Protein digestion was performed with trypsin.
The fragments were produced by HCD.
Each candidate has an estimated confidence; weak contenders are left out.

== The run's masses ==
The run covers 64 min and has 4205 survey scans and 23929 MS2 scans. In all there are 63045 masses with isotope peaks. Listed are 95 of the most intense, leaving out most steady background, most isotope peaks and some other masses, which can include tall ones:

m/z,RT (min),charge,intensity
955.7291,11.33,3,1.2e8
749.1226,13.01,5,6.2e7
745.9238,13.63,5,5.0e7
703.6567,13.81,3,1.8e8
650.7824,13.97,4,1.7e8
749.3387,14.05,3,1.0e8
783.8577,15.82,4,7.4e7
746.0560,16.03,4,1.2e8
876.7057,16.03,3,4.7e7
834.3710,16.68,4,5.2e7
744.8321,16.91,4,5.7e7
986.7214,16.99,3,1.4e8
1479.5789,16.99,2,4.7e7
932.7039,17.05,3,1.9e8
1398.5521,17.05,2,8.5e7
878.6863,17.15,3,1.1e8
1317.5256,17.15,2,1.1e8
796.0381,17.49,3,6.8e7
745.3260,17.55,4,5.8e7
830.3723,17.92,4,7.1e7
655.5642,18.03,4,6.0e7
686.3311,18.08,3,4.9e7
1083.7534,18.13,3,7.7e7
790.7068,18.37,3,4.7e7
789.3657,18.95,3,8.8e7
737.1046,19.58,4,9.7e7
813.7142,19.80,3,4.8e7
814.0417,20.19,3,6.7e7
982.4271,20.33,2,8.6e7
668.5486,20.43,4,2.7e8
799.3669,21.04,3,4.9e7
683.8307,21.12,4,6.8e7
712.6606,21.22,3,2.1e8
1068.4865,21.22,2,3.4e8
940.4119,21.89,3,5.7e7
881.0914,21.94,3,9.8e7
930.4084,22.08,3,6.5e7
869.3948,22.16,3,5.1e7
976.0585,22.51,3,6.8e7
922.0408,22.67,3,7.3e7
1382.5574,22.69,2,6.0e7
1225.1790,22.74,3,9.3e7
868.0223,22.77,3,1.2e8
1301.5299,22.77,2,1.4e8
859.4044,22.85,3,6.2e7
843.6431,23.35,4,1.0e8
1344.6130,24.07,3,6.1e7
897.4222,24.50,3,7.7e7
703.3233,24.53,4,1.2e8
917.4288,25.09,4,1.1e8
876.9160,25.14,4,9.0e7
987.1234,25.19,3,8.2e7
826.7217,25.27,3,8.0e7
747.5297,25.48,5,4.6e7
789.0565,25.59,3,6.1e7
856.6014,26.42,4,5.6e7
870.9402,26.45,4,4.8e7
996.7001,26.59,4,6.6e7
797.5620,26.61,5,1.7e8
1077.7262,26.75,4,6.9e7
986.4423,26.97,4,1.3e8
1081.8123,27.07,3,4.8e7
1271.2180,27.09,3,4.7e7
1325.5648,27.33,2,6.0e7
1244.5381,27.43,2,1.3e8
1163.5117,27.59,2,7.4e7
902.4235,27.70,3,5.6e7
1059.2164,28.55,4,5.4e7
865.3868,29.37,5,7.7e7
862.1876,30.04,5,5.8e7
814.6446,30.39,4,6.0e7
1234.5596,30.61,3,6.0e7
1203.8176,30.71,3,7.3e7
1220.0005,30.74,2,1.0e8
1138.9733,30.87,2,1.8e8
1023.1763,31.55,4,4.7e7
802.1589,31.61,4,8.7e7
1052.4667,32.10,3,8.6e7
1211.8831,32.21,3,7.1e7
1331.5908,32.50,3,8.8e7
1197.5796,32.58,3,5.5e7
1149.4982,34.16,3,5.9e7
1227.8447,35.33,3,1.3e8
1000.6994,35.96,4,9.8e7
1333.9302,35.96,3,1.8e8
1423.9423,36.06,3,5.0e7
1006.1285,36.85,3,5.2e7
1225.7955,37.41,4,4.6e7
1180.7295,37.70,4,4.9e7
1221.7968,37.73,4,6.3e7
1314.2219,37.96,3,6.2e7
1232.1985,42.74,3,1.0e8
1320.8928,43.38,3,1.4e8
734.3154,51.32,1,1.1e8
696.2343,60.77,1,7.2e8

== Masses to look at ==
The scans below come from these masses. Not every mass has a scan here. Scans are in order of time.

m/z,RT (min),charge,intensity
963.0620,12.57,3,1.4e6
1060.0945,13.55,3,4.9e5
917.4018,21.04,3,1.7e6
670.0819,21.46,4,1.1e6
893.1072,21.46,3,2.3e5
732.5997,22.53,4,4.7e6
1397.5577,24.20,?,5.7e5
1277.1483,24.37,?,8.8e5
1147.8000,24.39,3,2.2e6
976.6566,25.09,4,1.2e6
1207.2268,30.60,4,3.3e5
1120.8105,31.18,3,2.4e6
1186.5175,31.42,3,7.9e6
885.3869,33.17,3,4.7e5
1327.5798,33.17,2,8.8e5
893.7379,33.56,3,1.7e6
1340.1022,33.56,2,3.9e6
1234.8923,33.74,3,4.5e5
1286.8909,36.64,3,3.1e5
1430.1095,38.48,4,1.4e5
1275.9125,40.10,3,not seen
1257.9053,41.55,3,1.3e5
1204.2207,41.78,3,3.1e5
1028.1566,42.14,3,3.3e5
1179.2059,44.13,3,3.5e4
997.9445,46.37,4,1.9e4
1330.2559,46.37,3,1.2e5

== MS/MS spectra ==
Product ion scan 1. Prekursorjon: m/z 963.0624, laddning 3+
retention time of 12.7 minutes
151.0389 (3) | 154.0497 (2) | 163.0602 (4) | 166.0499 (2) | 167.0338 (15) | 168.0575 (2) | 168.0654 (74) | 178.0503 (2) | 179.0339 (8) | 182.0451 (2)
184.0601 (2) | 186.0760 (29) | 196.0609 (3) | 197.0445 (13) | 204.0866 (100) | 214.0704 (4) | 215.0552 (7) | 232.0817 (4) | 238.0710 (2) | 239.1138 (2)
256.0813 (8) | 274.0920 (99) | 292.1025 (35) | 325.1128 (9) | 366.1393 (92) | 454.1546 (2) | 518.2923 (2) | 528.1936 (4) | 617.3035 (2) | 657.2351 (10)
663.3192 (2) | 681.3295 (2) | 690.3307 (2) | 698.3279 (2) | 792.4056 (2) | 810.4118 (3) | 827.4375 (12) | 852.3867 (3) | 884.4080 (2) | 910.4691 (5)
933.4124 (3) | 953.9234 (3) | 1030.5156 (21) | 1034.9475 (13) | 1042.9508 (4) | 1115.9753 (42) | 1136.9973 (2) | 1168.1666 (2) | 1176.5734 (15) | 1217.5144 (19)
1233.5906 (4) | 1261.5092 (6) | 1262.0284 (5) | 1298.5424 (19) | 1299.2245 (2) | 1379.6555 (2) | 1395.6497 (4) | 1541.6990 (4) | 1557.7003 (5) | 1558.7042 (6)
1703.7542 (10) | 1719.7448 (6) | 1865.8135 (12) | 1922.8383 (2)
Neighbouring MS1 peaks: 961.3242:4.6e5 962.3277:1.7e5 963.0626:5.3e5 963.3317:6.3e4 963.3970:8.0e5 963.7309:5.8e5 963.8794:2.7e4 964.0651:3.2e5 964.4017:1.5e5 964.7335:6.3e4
Proposed peptide: THAN(HexNAc4Hex5Fuc1NeuAc1)GSIK (high, 90%)
Ions assigned:
204.0866: oxonium HexNAc
274.0920: oxonium NeuAc-H2O
366.1393: oxonium HexHexNAc
168.0654: oxonium HexNAc-2H2O
292.1025: oxonium NeuAc
186.0760: oxonium HexNAc-H2O
1030.5156: Y1
1176.5734: Y1+Fuc
827.4375: Y0
657.2351: oxonium HexHexNAcNeuAc
1719.7448: Y5
1558.7042: Y4 13C
1557.7003: Y4
1233.5906: Y2
528.1936: oxonium Hex2HexNAc
1395.6497: Y3
698.3279: Y3++
1379.6555: Y2+Fuc
239.1138: b2
681.3295: b7
663.3192: b7-H2O
617.3035: Y2++
690.3307: Y2+Fuc++
518.2923: y5

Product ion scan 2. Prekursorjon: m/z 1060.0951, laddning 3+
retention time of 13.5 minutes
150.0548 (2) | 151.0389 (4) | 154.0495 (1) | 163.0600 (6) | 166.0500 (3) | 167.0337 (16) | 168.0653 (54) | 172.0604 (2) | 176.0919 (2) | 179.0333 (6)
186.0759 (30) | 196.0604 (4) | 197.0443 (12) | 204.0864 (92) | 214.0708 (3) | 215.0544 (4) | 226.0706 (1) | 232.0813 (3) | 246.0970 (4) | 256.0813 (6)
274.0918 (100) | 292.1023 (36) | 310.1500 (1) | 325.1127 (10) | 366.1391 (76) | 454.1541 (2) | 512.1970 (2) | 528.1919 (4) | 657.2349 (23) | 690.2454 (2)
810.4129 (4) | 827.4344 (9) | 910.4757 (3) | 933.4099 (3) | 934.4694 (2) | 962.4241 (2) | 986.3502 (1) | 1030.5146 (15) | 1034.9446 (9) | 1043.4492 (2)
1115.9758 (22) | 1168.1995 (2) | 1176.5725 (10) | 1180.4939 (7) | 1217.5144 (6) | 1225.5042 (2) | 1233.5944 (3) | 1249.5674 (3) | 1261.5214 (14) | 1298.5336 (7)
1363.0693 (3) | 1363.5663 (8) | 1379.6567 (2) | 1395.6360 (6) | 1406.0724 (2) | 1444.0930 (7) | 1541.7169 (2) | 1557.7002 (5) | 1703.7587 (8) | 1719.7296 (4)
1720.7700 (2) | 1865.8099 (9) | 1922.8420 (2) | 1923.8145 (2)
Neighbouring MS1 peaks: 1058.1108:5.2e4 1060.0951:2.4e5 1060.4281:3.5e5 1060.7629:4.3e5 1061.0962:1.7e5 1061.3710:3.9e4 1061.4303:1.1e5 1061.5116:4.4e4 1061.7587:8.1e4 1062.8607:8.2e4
Proposed peptide: unidentified

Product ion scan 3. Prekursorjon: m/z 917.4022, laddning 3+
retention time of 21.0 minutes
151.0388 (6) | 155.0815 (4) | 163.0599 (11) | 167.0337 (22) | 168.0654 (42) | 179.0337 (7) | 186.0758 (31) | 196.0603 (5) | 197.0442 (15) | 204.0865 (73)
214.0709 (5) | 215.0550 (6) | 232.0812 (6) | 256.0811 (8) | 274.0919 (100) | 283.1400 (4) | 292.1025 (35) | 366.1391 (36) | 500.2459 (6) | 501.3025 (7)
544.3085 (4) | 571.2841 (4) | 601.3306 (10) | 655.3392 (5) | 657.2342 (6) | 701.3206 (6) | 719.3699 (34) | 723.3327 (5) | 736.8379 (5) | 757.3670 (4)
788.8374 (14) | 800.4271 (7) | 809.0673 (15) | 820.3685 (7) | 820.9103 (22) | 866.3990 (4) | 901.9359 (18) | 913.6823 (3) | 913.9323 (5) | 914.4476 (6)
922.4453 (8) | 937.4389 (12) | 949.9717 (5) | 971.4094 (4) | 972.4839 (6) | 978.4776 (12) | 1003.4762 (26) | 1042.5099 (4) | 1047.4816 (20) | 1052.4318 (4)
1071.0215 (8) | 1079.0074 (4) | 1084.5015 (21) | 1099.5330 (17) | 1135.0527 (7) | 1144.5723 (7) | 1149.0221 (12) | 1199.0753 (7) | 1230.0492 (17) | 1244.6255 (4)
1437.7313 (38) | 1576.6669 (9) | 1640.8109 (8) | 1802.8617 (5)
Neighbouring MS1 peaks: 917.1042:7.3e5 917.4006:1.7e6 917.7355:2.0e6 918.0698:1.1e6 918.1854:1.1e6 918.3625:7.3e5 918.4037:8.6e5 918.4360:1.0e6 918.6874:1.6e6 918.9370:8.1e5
Proposed peptide: unidentified

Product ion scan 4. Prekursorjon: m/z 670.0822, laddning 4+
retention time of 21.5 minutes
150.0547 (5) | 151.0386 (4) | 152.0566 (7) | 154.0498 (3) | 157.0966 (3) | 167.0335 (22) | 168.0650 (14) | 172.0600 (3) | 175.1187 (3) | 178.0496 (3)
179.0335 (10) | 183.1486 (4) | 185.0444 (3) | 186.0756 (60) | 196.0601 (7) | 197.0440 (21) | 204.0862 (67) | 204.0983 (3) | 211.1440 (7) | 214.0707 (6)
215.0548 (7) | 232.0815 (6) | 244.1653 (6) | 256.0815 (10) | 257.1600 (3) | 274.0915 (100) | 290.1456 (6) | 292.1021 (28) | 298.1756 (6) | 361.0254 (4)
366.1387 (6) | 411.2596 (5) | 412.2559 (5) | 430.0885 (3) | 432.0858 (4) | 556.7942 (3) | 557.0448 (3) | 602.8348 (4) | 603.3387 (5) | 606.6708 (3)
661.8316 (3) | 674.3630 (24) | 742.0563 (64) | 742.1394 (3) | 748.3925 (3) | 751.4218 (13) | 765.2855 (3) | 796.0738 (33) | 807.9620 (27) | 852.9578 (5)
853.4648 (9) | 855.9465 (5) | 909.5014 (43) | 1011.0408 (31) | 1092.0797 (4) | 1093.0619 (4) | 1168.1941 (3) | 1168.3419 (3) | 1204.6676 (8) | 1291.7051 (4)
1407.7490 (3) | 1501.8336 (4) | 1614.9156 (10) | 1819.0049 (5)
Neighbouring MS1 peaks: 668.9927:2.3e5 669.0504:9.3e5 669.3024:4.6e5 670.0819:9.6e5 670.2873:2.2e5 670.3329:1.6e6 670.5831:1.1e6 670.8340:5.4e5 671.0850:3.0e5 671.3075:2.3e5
Proposed peptide: IPLSPEVTHTKPAPK, carrying O-linked sugar of composition HexNAc3Hex1NeuAc1 (+1062.386 Da) at an undetermined site (high, 90%)
Ions assigned:
274.0915: oxonium NeuAc-H2O
204.0862: oxonium HexNAc
186.0756: oxonium HexNAc-H2O
909.5014: Y1++
292.1021: oxonium NeuAc
807.9620: Y0++
168.0650: oxonium HexNAc-2H2O
751.4218: y14++
1614.9156: Y0
1204.6676: y11
211.1440: b2
366.1387: oxonium HexHexNAc
244.1653: y2
298.1756: y3-NH3
411.2596: b4
603.3387: y11++ 13C
412.2559: y4
183.1486: a2
1501.8336: y14
602.8348: y11++
1291.7051: y12
606.6708: Y1+++

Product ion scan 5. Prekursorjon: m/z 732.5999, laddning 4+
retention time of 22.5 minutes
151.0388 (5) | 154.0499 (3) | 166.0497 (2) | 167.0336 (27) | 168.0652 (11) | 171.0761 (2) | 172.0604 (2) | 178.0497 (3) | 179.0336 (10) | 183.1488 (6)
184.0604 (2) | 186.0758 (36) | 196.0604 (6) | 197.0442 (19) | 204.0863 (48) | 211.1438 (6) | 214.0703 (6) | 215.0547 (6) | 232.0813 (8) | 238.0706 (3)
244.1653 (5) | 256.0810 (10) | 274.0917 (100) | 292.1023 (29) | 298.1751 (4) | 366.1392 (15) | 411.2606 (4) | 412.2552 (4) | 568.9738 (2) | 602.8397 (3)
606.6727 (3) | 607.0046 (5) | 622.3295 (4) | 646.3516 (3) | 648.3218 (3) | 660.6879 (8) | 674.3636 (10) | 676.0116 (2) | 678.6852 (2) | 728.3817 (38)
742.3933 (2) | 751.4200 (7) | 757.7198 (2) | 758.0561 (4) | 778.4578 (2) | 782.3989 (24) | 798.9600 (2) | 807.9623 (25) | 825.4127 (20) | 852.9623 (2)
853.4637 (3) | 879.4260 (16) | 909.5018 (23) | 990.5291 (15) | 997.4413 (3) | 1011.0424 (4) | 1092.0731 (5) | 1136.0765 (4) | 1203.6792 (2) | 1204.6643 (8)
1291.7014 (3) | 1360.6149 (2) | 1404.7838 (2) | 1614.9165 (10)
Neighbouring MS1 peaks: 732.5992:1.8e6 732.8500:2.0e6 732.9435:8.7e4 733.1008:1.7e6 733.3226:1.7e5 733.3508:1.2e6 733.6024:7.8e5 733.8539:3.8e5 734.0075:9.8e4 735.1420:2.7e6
Proposed peptide: IPLSPEVTHTKPAPK + O-linked sugar of composition HexNAc2Hex2NeuAc2 (+1312.455 Da) (site open) (high, 90%)
Ions assigned:
274.0917: oxonium NeuAc-H2O
204.0863: oxonium HexNAc
186.0758: oxonium HexNAc-H2O
292.1023: oxonium NeuAc
807.9623: Y0++
909.5018: Y1++
366.1392: oxonium HexHexNAc
168.0652: oxonium HexNAc-2H2O
1614.9165: Y0
1204.6643: y11
751.4200: y14++
211.1438: b2
183.1488: a2
607.0046: Y1+++ 13C
244.1653: y2
298.1751: y3-NH3
411.2606: b4
412.2552: y4
1291.7014: y12
606.6727: Y1+++
646.3516: y12++
602.8397: y11++
778.4578: y7
1203.6792: b11
1404.7838: y13

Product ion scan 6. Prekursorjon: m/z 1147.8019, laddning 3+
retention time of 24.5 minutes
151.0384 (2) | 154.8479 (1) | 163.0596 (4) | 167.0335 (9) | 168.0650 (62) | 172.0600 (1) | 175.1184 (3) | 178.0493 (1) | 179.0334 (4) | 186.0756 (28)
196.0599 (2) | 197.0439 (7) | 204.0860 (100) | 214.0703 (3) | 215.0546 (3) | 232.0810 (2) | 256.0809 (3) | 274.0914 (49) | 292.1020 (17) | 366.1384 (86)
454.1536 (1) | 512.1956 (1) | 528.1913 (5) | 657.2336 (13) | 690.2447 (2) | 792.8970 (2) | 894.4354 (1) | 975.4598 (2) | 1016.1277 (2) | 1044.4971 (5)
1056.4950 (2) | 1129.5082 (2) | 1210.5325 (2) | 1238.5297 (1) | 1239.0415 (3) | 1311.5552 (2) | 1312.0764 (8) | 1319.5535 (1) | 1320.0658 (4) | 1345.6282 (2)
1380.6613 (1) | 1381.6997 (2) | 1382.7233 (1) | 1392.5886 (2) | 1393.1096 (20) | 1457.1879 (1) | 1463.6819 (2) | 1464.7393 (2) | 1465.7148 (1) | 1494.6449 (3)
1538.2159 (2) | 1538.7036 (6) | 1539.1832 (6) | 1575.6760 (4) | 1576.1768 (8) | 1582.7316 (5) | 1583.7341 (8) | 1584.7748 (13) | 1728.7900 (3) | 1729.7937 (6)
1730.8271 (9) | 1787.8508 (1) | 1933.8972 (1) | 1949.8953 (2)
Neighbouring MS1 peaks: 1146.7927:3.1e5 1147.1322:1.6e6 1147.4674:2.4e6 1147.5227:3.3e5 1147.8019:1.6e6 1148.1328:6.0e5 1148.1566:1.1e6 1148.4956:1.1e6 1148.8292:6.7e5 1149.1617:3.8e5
Proposed peptide: unassigned

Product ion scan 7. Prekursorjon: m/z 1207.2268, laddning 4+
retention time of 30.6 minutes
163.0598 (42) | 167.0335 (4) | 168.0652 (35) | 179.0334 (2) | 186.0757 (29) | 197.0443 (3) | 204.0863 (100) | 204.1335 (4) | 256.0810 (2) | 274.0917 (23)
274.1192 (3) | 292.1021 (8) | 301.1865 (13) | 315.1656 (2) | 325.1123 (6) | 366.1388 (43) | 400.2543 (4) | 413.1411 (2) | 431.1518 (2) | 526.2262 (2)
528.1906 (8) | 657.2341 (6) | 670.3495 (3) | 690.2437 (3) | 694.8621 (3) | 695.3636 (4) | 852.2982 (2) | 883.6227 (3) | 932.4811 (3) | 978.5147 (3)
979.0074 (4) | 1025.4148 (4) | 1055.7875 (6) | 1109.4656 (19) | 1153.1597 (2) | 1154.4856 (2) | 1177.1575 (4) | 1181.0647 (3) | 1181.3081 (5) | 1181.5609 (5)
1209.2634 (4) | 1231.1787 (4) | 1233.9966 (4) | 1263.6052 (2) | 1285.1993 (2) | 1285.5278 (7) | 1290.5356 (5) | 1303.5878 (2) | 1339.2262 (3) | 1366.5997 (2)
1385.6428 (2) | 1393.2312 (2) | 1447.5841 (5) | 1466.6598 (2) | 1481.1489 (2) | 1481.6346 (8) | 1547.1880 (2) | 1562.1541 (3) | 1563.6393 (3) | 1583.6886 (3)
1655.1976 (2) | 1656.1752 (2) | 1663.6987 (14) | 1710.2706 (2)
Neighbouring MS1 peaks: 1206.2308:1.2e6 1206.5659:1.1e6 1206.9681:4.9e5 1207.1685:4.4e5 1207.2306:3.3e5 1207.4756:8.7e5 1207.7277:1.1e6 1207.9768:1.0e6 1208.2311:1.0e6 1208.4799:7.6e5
Proposed peptide: DNNSIIC(cam)SGLGDC(cam)VC(cam)GQC(cam)LC(cam)HTSDVPGK plus an N-glycan near 1703 Da; its composition is open (high, 90%)
Ions assigned:
204.0863: oxonium HexNAc
366.1388: oxonium HexHexNAc
168.0652: oxonium HexNAc-2H2O
186.0757: oxonium HexNAc-H2O
1109.4656: Y1+++
1663.6987: Y1++
301.1865: y3
528.1906: oxonium Hex2HexNAc
1285.5278: Y4+++ 13C
1290.5356: y23++
1233.9966: y22++
1231.1787: Y3+++
1177.1575: Y2+++
400.2543: y4
1025.4148: y18++
204.1335: y2
274.1192: internal-IC(cam)
1562.1541: Y0++
1285.1993: Y4+++
413.1411: b4-H2O
315.1656: internal-NSI
526.2262: b5-H2O
431.1518: b4

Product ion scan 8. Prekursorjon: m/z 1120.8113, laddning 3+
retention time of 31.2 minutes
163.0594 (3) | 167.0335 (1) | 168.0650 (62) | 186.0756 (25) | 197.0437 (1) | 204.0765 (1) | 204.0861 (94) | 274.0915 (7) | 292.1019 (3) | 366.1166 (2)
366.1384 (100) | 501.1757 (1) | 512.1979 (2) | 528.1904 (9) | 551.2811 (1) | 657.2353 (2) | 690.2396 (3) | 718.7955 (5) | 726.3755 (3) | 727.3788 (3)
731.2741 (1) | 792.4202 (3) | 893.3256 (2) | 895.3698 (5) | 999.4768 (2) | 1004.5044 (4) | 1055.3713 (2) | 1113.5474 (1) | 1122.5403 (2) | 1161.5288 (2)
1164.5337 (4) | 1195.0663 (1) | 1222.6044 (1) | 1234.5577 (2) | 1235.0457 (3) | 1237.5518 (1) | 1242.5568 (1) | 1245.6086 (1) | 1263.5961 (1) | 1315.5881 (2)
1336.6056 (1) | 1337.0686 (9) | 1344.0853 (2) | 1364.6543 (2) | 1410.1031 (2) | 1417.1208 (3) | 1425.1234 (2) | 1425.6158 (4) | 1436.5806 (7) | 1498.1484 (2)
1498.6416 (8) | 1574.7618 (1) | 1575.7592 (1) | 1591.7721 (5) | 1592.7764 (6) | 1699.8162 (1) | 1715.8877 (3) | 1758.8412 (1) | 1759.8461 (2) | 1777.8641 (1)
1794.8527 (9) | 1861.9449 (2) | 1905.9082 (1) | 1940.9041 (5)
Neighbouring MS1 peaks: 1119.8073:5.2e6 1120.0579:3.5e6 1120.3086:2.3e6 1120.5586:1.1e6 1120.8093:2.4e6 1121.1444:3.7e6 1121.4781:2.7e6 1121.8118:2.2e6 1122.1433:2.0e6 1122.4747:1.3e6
Proposed peptide: NLTVC(cam)PDGALFEQK plus an N-glycan near 1769 Da; its composition is open (high, 90%)
Ions assigned:
366.1384: oxonium HexHexNAc
204.0861: oxonium HexNAc
168.0650: oxonium HexNAc-2H2O
186.0756: oxonium HexNAc-H2O
528.1904: oxonium Hex2HexNAc
1794.8527: Y1
1592.7764: Y0 13C
1591.7721: Y0
1940.9041: Y1+Fuc
1004.5044: y9
1164.5337: y10
792.4202: y7
1364.6543: y12
512.1979: oxonium HexHexNAcFuc
1161.5288: Y4++
999.4768: Y2++
551.2811: y4
1263.5961: y11
1245.6086: y11-H2O
1242.5568: Y5++

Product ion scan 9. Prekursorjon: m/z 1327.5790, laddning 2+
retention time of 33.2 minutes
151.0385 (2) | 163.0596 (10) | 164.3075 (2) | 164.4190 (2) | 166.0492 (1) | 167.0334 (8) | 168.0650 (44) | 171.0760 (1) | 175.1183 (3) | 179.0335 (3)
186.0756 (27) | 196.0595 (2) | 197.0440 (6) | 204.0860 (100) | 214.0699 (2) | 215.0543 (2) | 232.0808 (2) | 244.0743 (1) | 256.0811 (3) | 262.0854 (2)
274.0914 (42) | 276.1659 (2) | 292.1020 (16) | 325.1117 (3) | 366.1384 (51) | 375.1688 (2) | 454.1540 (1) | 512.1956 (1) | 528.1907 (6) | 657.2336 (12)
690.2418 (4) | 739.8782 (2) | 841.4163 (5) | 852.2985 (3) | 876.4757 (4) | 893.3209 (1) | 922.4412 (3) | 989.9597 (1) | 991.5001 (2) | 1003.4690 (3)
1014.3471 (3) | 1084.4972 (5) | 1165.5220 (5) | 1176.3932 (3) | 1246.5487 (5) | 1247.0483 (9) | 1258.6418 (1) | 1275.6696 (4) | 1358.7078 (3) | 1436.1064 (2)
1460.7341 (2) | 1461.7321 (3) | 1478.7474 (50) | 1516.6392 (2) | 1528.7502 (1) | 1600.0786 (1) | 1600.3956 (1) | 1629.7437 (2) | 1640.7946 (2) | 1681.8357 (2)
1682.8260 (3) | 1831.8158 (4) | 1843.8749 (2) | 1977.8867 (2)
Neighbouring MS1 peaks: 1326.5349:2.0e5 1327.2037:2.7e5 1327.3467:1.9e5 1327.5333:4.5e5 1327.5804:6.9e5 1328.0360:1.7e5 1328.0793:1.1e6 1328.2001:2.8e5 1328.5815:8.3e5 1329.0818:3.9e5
Proposed peptide: C(cam)TLIDALNVTR, glycosylated (about 1378 Da of glycan, composition uncertain) (high, 90%)
Ions assigned:
204.0860: oxonium HexNAc
366.1384: oxonium HexHexNAc
1478.7474: Y1
168.0650: oxonium HexNAc-2H2O
186.0756: oxonium HexNAc-H2O
528.1907: oxonium Hex2HexNAc
1084.4972: Y5++
841.4163: Y2++
1275.6696: Y0
175.1183: y1
922.4412: Y3++
1682.8260: Y2 13C
1003.4690: Y4++
1681.8357: Y2
375.1688: b3
262.0854: b2
1843.8749: Y3
739.8782: Y1++
276.1659: y2
244.0743: b2-H2O

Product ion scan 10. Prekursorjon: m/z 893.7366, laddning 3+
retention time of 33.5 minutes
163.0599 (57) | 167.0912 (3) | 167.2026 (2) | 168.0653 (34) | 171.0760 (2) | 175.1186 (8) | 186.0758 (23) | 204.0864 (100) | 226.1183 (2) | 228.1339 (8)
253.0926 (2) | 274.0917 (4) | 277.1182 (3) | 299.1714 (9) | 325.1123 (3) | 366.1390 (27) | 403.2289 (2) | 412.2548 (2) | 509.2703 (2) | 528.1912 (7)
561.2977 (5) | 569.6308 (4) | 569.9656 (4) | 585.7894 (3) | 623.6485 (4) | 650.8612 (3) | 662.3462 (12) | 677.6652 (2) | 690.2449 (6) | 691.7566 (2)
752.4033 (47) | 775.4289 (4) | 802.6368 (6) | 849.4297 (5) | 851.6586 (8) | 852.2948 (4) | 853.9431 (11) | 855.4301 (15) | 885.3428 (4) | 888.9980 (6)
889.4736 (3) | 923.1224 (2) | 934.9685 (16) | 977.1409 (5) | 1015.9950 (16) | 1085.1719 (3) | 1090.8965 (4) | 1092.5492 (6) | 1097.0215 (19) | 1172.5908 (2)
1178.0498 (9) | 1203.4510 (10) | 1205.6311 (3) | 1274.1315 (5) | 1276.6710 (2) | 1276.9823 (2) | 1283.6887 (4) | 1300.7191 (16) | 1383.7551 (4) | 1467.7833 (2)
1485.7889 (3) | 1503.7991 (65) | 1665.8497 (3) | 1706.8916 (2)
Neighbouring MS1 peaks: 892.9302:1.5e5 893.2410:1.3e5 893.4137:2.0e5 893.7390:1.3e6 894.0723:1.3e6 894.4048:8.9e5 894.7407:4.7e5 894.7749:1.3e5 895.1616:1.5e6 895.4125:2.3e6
Proposed peptide: LNAINITSALDR carrying about 1378 Da of N-glycan of unsettled composition (high, 90%)
Ions assigned:
204.0864: oxonium HexNAc
1503.7991: Y1
752.4033: Y1++
168.0653: oxonium HexNAc-2H2O
366.1390: oxonium HexHexNAc
186.0758: oxonium HexNAc-H2O
1097.0215: Y5++
1015.9950: Y4++
934.9685: Y3++
1300.7191: Y0
662.3462: y6
853.9431: Y2++
299.1714: b3
175.1186: y1
228.1339: b2
528.1912: oxonium Hex2HexNAc
561.2977: y5
623.6485: Y3+++
569.9656: Y2+++ 13C
775.4289: y7
569.6308: Y2+++
650.8612: Y0++
889.4736: y8
677.6652: Y4+++
1706.8916: Y2
412.2548: b4
403.2289: y3
509.2703: b5-NH3

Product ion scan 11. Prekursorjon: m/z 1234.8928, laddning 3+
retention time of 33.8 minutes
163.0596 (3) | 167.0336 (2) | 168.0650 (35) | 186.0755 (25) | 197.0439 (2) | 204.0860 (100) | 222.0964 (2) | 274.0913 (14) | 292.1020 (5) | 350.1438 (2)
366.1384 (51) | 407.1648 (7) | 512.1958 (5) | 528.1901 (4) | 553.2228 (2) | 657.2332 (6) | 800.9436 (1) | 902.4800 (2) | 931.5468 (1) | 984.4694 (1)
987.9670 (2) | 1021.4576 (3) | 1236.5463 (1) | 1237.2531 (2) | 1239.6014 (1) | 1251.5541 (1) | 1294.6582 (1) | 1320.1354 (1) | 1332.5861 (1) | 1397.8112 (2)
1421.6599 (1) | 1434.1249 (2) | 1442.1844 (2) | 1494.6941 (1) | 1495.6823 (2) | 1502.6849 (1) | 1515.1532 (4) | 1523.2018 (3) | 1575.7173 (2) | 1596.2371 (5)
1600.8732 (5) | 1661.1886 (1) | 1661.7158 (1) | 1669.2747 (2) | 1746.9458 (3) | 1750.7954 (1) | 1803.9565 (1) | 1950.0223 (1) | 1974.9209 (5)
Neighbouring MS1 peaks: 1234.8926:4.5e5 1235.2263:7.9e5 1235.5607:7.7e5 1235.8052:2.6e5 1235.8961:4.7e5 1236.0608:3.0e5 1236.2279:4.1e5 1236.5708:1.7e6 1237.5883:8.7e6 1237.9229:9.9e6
Proposed peptide: unknown

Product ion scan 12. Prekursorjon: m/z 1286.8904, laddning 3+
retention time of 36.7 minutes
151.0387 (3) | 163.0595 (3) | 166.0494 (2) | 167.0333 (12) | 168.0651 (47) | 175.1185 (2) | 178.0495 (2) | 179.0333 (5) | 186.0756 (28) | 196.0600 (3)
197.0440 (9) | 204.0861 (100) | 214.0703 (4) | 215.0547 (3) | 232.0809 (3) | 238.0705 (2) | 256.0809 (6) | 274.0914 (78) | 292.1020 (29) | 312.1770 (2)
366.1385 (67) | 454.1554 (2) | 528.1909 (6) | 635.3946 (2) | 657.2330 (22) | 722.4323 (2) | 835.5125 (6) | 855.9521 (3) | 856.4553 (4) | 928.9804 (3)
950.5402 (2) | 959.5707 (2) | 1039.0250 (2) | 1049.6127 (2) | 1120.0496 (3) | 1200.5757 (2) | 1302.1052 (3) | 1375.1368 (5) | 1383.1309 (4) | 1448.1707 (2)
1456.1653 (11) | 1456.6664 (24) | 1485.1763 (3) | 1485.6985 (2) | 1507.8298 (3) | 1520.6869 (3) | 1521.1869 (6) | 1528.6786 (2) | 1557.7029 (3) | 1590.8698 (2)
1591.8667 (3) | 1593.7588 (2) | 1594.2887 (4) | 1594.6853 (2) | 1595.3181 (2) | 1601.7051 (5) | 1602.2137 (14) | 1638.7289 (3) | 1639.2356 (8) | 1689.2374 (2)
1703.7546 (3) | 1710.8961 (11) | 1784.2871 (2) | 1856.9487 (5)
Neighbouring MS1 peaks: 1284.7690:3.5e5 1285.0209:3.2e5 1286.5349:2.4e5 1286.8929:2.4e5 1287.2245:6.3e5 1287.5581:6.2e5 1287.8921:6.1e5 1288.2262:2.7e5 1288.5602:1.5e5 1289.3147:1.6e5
Proposed peptide: N(HexNAc4Hex5Fuc1NeuAc2)GSSIVDLSPLIHR (high, 90%)
Ions assigned:
204.0861: oxonium HexNAc
274.0914: oxonium NeuAc-H2O
366.1385: oxonium HexHexNAc
168.0651: oxonium HexNAc-2H2O
292.1020: oxonium NeuAc
186.0756: oxonium HexNAc-H2O
657.2330: oxonium HexHexNAcNeuAc
1710.8961: Y1
835.5125: y7
528.1909: oxonium Hex2HexNAc
1856.9487: Y1+Fuc
856.4553: Y1++ 13C
1507.8298: Y0
855.9521: Y1++
928.9804: Y1+Fuc++
635.3946: y5
175.1185: y1
1049.6127: y9
722.4323: y6
312.1770: y2
1200.5757: Y5++
950.5402: y8

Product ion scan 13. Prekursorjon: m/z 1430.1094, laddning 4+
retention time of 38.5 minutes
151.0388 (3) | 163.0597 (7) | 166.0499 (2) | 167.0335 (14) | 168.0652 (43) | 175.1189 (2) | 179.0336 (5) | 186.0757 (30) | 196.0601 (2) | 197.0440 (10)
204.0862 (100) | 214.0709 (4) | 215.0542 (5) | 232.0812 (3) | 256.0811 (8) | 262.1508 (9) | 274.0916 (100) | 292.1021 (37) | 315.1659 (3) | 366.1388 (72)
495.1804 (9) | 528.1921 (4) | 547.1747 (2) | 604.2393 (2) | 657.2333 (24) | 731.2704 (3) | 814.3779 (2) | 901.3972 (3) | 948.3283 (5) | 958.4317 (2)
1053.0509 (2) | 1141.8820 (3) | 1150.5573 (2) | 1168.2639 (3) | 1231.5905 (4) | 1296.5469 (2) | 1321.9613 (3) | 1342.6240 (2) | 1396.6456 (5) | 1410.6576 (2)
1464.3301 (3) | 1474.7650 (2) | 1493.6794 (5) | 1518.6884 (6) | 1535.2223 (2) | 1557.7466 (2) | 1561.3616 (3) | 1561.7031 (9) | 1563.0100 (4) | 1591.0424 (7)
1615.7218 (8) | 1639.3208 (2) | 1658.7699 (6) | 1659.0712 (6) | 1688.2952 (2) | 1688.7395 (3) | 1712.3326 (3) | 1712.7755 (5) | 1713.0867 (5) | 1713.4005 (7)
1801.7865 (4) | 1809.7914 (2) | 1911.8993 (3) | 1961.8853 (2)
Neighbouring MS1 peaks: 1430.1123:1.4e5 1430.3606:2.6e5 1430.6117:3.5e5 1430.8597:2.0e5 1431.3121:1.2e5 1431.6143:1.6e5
Proposed peptide: unknown

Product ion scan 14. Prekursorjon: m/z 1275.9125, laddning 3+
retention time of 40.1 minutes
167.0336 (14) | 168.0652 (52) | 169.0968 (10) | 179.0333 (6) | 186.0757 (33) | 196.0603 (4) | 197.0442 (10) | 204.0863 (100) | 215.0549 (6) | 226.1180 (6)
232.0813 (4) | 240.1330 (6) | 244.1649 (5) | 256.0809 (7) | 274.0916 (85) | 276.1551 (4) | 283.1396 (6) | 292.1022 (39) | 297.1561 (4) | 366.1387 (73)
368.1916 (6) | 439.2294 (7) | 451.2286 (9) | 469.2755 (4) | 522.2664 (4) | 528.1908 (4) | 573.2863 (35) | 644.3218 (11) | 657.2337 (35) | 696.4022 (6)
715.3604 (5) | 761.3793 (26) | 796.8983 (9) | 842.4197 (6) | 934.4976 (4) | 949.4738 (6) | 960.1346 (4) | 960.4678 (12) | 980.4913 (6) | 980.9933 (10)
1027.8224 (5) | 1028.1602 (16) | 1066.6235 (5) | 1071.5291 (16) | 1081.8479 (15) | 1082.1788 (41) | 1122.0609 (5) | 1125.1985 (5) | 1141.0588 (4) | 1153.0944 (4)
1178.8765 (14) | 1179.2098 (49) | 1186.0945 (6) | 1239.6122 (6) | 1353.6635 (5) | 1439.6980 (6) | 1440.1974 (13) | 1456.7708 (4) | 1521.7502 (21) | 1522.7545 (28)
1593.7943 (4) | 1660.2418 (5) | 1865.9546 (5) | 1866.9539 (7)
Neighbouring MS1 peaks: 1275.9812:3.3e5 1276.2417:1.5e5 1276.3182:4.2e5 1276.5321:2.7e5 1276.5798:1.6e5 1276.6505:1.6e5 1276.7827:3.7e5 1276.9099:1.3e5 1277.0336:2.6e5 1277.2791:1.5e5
Proposed peptide: unknown

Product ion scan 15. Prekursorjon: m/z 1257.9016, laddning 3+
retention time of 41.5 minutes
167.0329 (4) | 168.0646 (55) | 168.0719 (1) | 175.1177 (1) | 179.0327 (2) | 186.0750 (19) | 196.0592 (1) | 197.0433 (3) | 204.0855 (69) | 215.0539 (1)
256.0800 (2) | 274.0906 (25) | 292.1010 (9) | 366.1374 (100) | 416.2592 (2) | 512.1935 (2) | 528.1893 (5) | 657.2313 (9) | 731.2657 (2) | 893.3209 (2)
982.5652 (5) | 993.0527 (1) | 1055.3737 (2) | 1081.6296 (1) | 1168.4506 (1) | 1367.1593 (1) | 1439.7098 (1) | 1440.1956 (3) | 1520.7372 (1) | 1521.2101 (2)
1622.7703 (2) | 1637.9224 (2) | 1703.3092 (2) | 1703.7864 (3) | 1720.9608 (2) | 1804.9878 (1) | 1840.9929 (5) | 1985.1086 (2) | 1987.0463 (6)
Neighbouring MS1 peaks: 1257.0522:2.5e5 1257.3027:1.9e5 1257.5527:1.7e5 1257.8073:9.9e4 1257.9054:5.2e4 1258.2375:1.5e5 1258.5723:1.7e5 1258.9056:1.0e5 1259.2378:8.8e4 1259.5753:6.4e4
Proposed peptide: NLTEVVPQLLDQLR with an N-glycan of about 2134 Da, composition not settled (high, 90%)
Ions assigned:
366.1374: oxonium HexHexNAc
204.0855: oxonium HexNAc
168.0646: oxonium HexNAc-2H2O
186.0750: oxonium HexNAc-H2O
1987.0463: Y1+Fuc
1840.9929: Y1
982.5652: y8
528.1893: oxonium Hex2HexNAc
512.1935: oxonium HexHexNAcFuc
416.2592: y3
1637.9224: Y0
175.1177: y1
1081.6296: y9

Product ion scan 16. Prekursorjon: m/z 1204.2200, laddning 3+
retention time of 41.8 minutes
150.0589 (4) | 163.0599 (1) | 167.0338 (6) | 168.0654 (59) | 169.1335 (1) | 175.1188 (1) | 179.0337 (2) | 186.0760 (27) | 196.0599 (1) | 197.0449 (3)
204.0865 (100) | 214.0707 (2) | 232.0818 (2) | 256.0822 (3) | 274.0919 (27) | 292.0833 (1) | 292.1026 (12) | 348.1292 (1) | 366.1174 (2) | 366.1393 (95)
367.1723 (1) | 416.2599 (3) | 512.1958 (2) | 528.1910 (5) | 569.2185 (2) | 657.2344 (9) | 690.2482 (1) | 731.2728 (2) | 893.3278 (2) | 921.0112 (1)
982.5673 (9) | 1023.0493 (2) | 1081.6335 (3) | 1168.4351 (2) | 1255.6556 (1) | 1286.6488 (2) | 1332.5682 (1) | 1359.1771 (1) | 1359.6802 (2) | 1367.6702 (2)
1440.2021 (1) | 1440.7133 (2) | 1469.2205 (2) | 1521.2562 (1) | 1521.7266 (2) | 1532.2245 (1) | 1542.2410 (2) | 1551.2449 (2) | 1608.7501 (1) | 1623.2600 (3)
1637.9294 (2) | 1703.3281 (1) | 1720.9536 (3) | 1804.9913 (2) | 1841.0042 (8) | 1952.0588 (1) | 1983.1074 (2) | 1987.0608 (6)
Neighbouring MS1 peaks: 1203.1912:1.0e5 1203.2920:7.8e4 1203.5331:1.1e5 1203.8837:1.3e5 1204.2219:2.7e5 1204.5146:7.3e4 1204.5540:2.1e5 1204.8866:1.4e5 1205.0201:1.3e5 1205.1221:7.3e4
Proposed peptide: NLTEVVPQLLDQLR plus an N-glycan near 1972 Da; its composition is open, taking the precursor as the M+1 isotope peak (high, 90%)
Ions assigned:
204.0865: oxonium HexNAc
366.1393: oxonium HexHexNAc
168.0654: oxonium HexNAc-2H2O
186.0760: oxonium HexNAc-H2O
982.5673: y8
1841.0042: Y1
1987.0608: Y1+Fuc
528.1910: oxonium Hex2HexNAc
416.2599: y3
1081.6335: y9
1637.9294: Y0
512.1958: oxonium HexHexNAcFuc
175.1188: y1
921.0112: Y1++

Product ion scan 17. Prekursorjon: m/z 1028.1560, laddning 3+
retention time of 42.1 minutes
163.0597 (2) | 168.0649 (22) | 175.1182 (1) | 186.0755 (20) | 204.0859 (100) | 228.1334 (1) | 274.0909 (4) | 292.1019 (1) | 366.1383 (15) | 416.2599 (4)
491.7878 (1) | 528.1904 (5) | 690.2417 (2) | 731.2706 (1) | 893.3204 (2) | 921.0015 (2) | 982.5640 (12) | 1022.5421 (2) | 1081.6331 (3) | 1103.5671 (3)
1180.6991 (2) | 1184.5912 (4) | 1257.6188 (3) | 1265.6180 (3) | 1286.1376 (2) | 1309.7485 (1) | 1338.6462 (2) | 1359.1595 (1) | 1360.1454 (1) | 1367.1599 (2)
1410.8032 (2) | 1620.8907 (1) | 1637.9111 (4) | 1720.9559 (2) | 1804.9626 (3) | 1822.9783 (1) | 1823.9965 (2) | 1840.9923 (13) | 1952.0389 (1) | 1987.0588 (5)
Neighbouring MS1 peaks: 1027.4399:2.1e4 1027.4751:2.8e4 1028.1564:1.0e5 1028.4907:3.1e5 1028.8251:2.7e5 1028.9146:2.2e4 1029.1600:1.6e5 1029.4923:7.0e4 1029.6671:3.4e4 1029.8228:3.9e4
Proposed peptide: NLTEVVPQLLDQLR with an N-glycan of about 1445 Da, composition not settled (high, 90%)
Ions assigned:
204.0859: oxonium HexNAc
168.0649: oxonium HexNAc-2H2O
186.0755: oxonium HexNAc-H2O
366.1383: oxonium HexHexNAc
1840.9923: Y1
982.5640: y8
1987.0588: Y1+Fuc
528.1904: oxonium Hex2HexNAc
1637.9111: Y0
1184.5912: Y4++
416.2599: y3
1103.5671: Y3++
1265.6180: Y5++
1081.6331: y9
1180.6991: y10
921.0015: Y1++
1022.5421: Y2++
1309.7485: y11
175.1182: y1
491.7878: y8++
228.1334: b2

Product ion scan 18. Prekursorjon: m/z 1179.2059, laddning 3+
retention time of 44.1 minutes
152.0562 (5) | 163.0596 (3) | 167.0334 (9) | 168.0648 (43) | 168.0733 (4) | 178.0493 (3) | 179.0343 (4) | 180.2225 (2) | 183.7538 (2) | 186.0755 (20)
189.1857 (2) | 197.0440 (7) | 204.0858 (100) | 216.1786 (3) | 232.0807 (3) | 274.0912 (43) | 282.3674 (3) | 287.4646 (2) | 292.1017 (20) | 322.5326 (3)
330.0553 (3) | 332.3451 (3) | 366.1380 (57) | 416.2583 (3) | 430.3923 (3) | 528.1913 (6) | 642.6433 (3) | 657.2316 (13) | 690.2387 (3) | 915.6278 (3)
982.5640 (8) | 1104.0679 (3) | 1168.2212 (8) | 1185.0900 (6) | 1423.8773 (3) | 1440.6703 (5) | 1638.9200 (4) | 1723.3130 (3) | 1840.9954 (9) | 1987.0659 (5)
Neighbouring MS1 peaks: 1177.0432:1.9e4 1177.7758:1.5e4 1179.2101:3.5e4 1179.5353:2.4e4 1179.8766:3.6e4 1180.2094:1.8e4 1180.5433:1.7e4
Proposed peptide: unidentified

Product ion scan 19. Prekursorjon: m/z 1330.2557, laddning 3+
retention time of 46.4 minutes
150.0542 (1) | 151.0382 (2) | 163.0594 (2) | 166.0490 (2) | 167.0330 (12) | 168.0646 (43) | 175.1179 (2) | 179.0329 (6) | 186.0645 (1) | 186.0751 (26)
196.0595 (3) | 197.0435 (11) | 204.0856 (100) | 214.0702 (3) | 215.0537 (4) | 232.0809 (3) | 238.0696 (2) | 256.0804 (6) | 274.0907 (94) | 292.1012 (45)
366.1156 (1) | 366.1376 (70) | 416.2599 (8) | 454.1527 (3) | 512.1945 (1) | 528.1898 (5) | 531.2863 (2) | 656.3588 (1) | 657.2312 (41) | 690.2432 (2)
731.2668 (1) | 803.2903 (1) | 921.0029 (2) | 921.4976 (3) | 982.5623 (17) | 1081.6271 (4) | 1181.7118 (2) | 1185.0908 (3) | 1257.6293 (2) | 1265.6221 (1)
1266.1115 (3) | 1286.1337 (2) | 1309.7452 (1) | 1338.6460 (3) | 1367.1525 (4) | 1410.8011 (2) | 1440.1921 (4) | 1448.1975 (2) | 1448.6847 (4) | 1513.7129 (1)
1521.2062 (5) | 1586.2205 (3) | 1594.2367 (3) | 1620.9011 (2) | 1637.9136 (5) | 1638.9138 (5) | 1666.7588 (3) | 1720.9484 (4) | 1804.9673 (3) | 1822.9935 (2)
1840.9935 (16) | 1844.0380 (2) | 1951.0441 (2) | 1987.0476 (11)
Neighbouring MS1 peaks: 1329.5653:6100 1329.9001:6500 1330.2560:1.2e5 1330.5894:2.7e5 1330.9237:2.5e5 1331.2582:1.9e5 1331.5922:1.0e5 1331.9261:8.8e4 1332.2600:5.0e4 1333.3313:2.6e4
Proposed peptide: N(HexNAc4Hex5Fuc1NeuAc2)LTEVVPQLLDQLR (high, 90%)
Ions assigned:
204.0856: oxonium HexNAc
274.0907: oxonium NeuAc-H2O
366.1376: oxonium HexHexNAc
292.1012: oxonium NeuAc
168.0646: oxonium HexNAc-2H2O
657.2312: oxonium HexHexNAcNeuAc
186.0751: oxonium HexNAc-H2O
982.5623: y8
1840.9935: Y1
1987.0476: Y1+Fuc
416.2599: y3
528.1898: oxonium Hex2HexNAc
1638.9138: Y0 13C
1637.9136: Y0
1081.6271: y9
921.4976: Y1++ 13C
175.1179: y1
921.0029: Y1++
1410.8011: y12
531.2863: y4
1265.6221: Y5++
512.1945: oxonium HexHexNAcFuc
1309.7452: y11
656.3588: b6

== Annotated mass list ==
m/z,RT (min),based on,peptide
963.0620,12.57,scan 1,THAN(HexNAc4Hex5Fuc1NeuAc1)GSIK
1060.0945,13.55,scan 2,unknown
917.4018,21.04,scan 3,unknown
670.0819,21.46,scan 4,IPLSPEVTHTKPAPK + O-linked sugar of composition HexNAc3Hex1NeuAc1 (+1062.386 Da) (site open)
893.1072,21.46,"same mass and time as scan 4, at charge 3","IPLSPEVTHTKPAPK, carrying O-linked sugar of composition HexNAc3Hex1NeuAc1 (+1062.386 Da) at an undetermined site"
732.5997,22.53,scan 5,IPLSPEVTHTKPAPK + O-linked sugar of composition HexNAc2Hex2NeuAc2 (+1312.455 Da) (site open)
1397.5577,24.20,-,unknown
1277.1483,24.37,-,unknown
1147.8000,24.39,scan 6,unknown
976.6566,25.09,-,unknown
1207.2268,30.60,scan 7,DNNSIIC(cam)SGLGDC(cam)VC(cam)GQC(cam)LC(cam)HTSDVPGK plus an N-glycan near 1703 Da; its composition is open
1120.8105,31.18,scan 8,NLTVC(cam)PDGALFEQK plus an N-glycan near 1769 Da; its composition is open
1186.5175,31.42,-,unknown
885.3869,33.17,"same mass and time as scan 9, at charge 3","C(cam)TLIDALNVTR with an N-glycan of about 1378 Da, composition not settled"
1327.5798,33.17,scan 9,"C(cam)TLIDALNVTR, glycosylated (about 1378 Da of glycan, composition uncertain)"
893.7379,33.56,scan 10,"LNAINITSALDR with an N-glycan of about 1378 Da, composition not settled"
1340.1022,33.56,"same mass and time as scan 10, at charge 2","LNAINITSALDR with an N-glycan of about 1378 Da, composition not settled"
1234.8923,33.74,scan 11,unknown
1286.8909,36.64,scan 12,N(HexNAc4Hex5Fuc1NeuAc2)GSSIVDLSPLIHR
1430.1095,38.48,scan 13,unknown
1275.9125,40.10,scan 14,unknown
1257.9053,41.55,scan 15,NLTEVVPQLLDQLR carrying about 2134 Da of N-glycan of unsettled composition
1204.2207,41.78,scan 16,"NLTEVVPQLLDQLR, glycosylated (about 1972 Da of glycan, composition uncertain), taking the precursor as the M+1 isotope peak"
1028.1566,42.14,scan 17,NLTEVVPQLLDQLR carrying about 1445 Da of N-glycan of unsettled composition
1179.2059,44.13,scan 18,unknown
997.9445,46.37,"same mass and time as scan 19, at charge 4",N(HexNAc4Hex5Fuc1NeuAc2)LTEVVPQLLDQLR
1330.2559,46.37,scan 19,N(HexNAc4Hex5Fuc1NeuAc2)LTEVVPQLLDQLR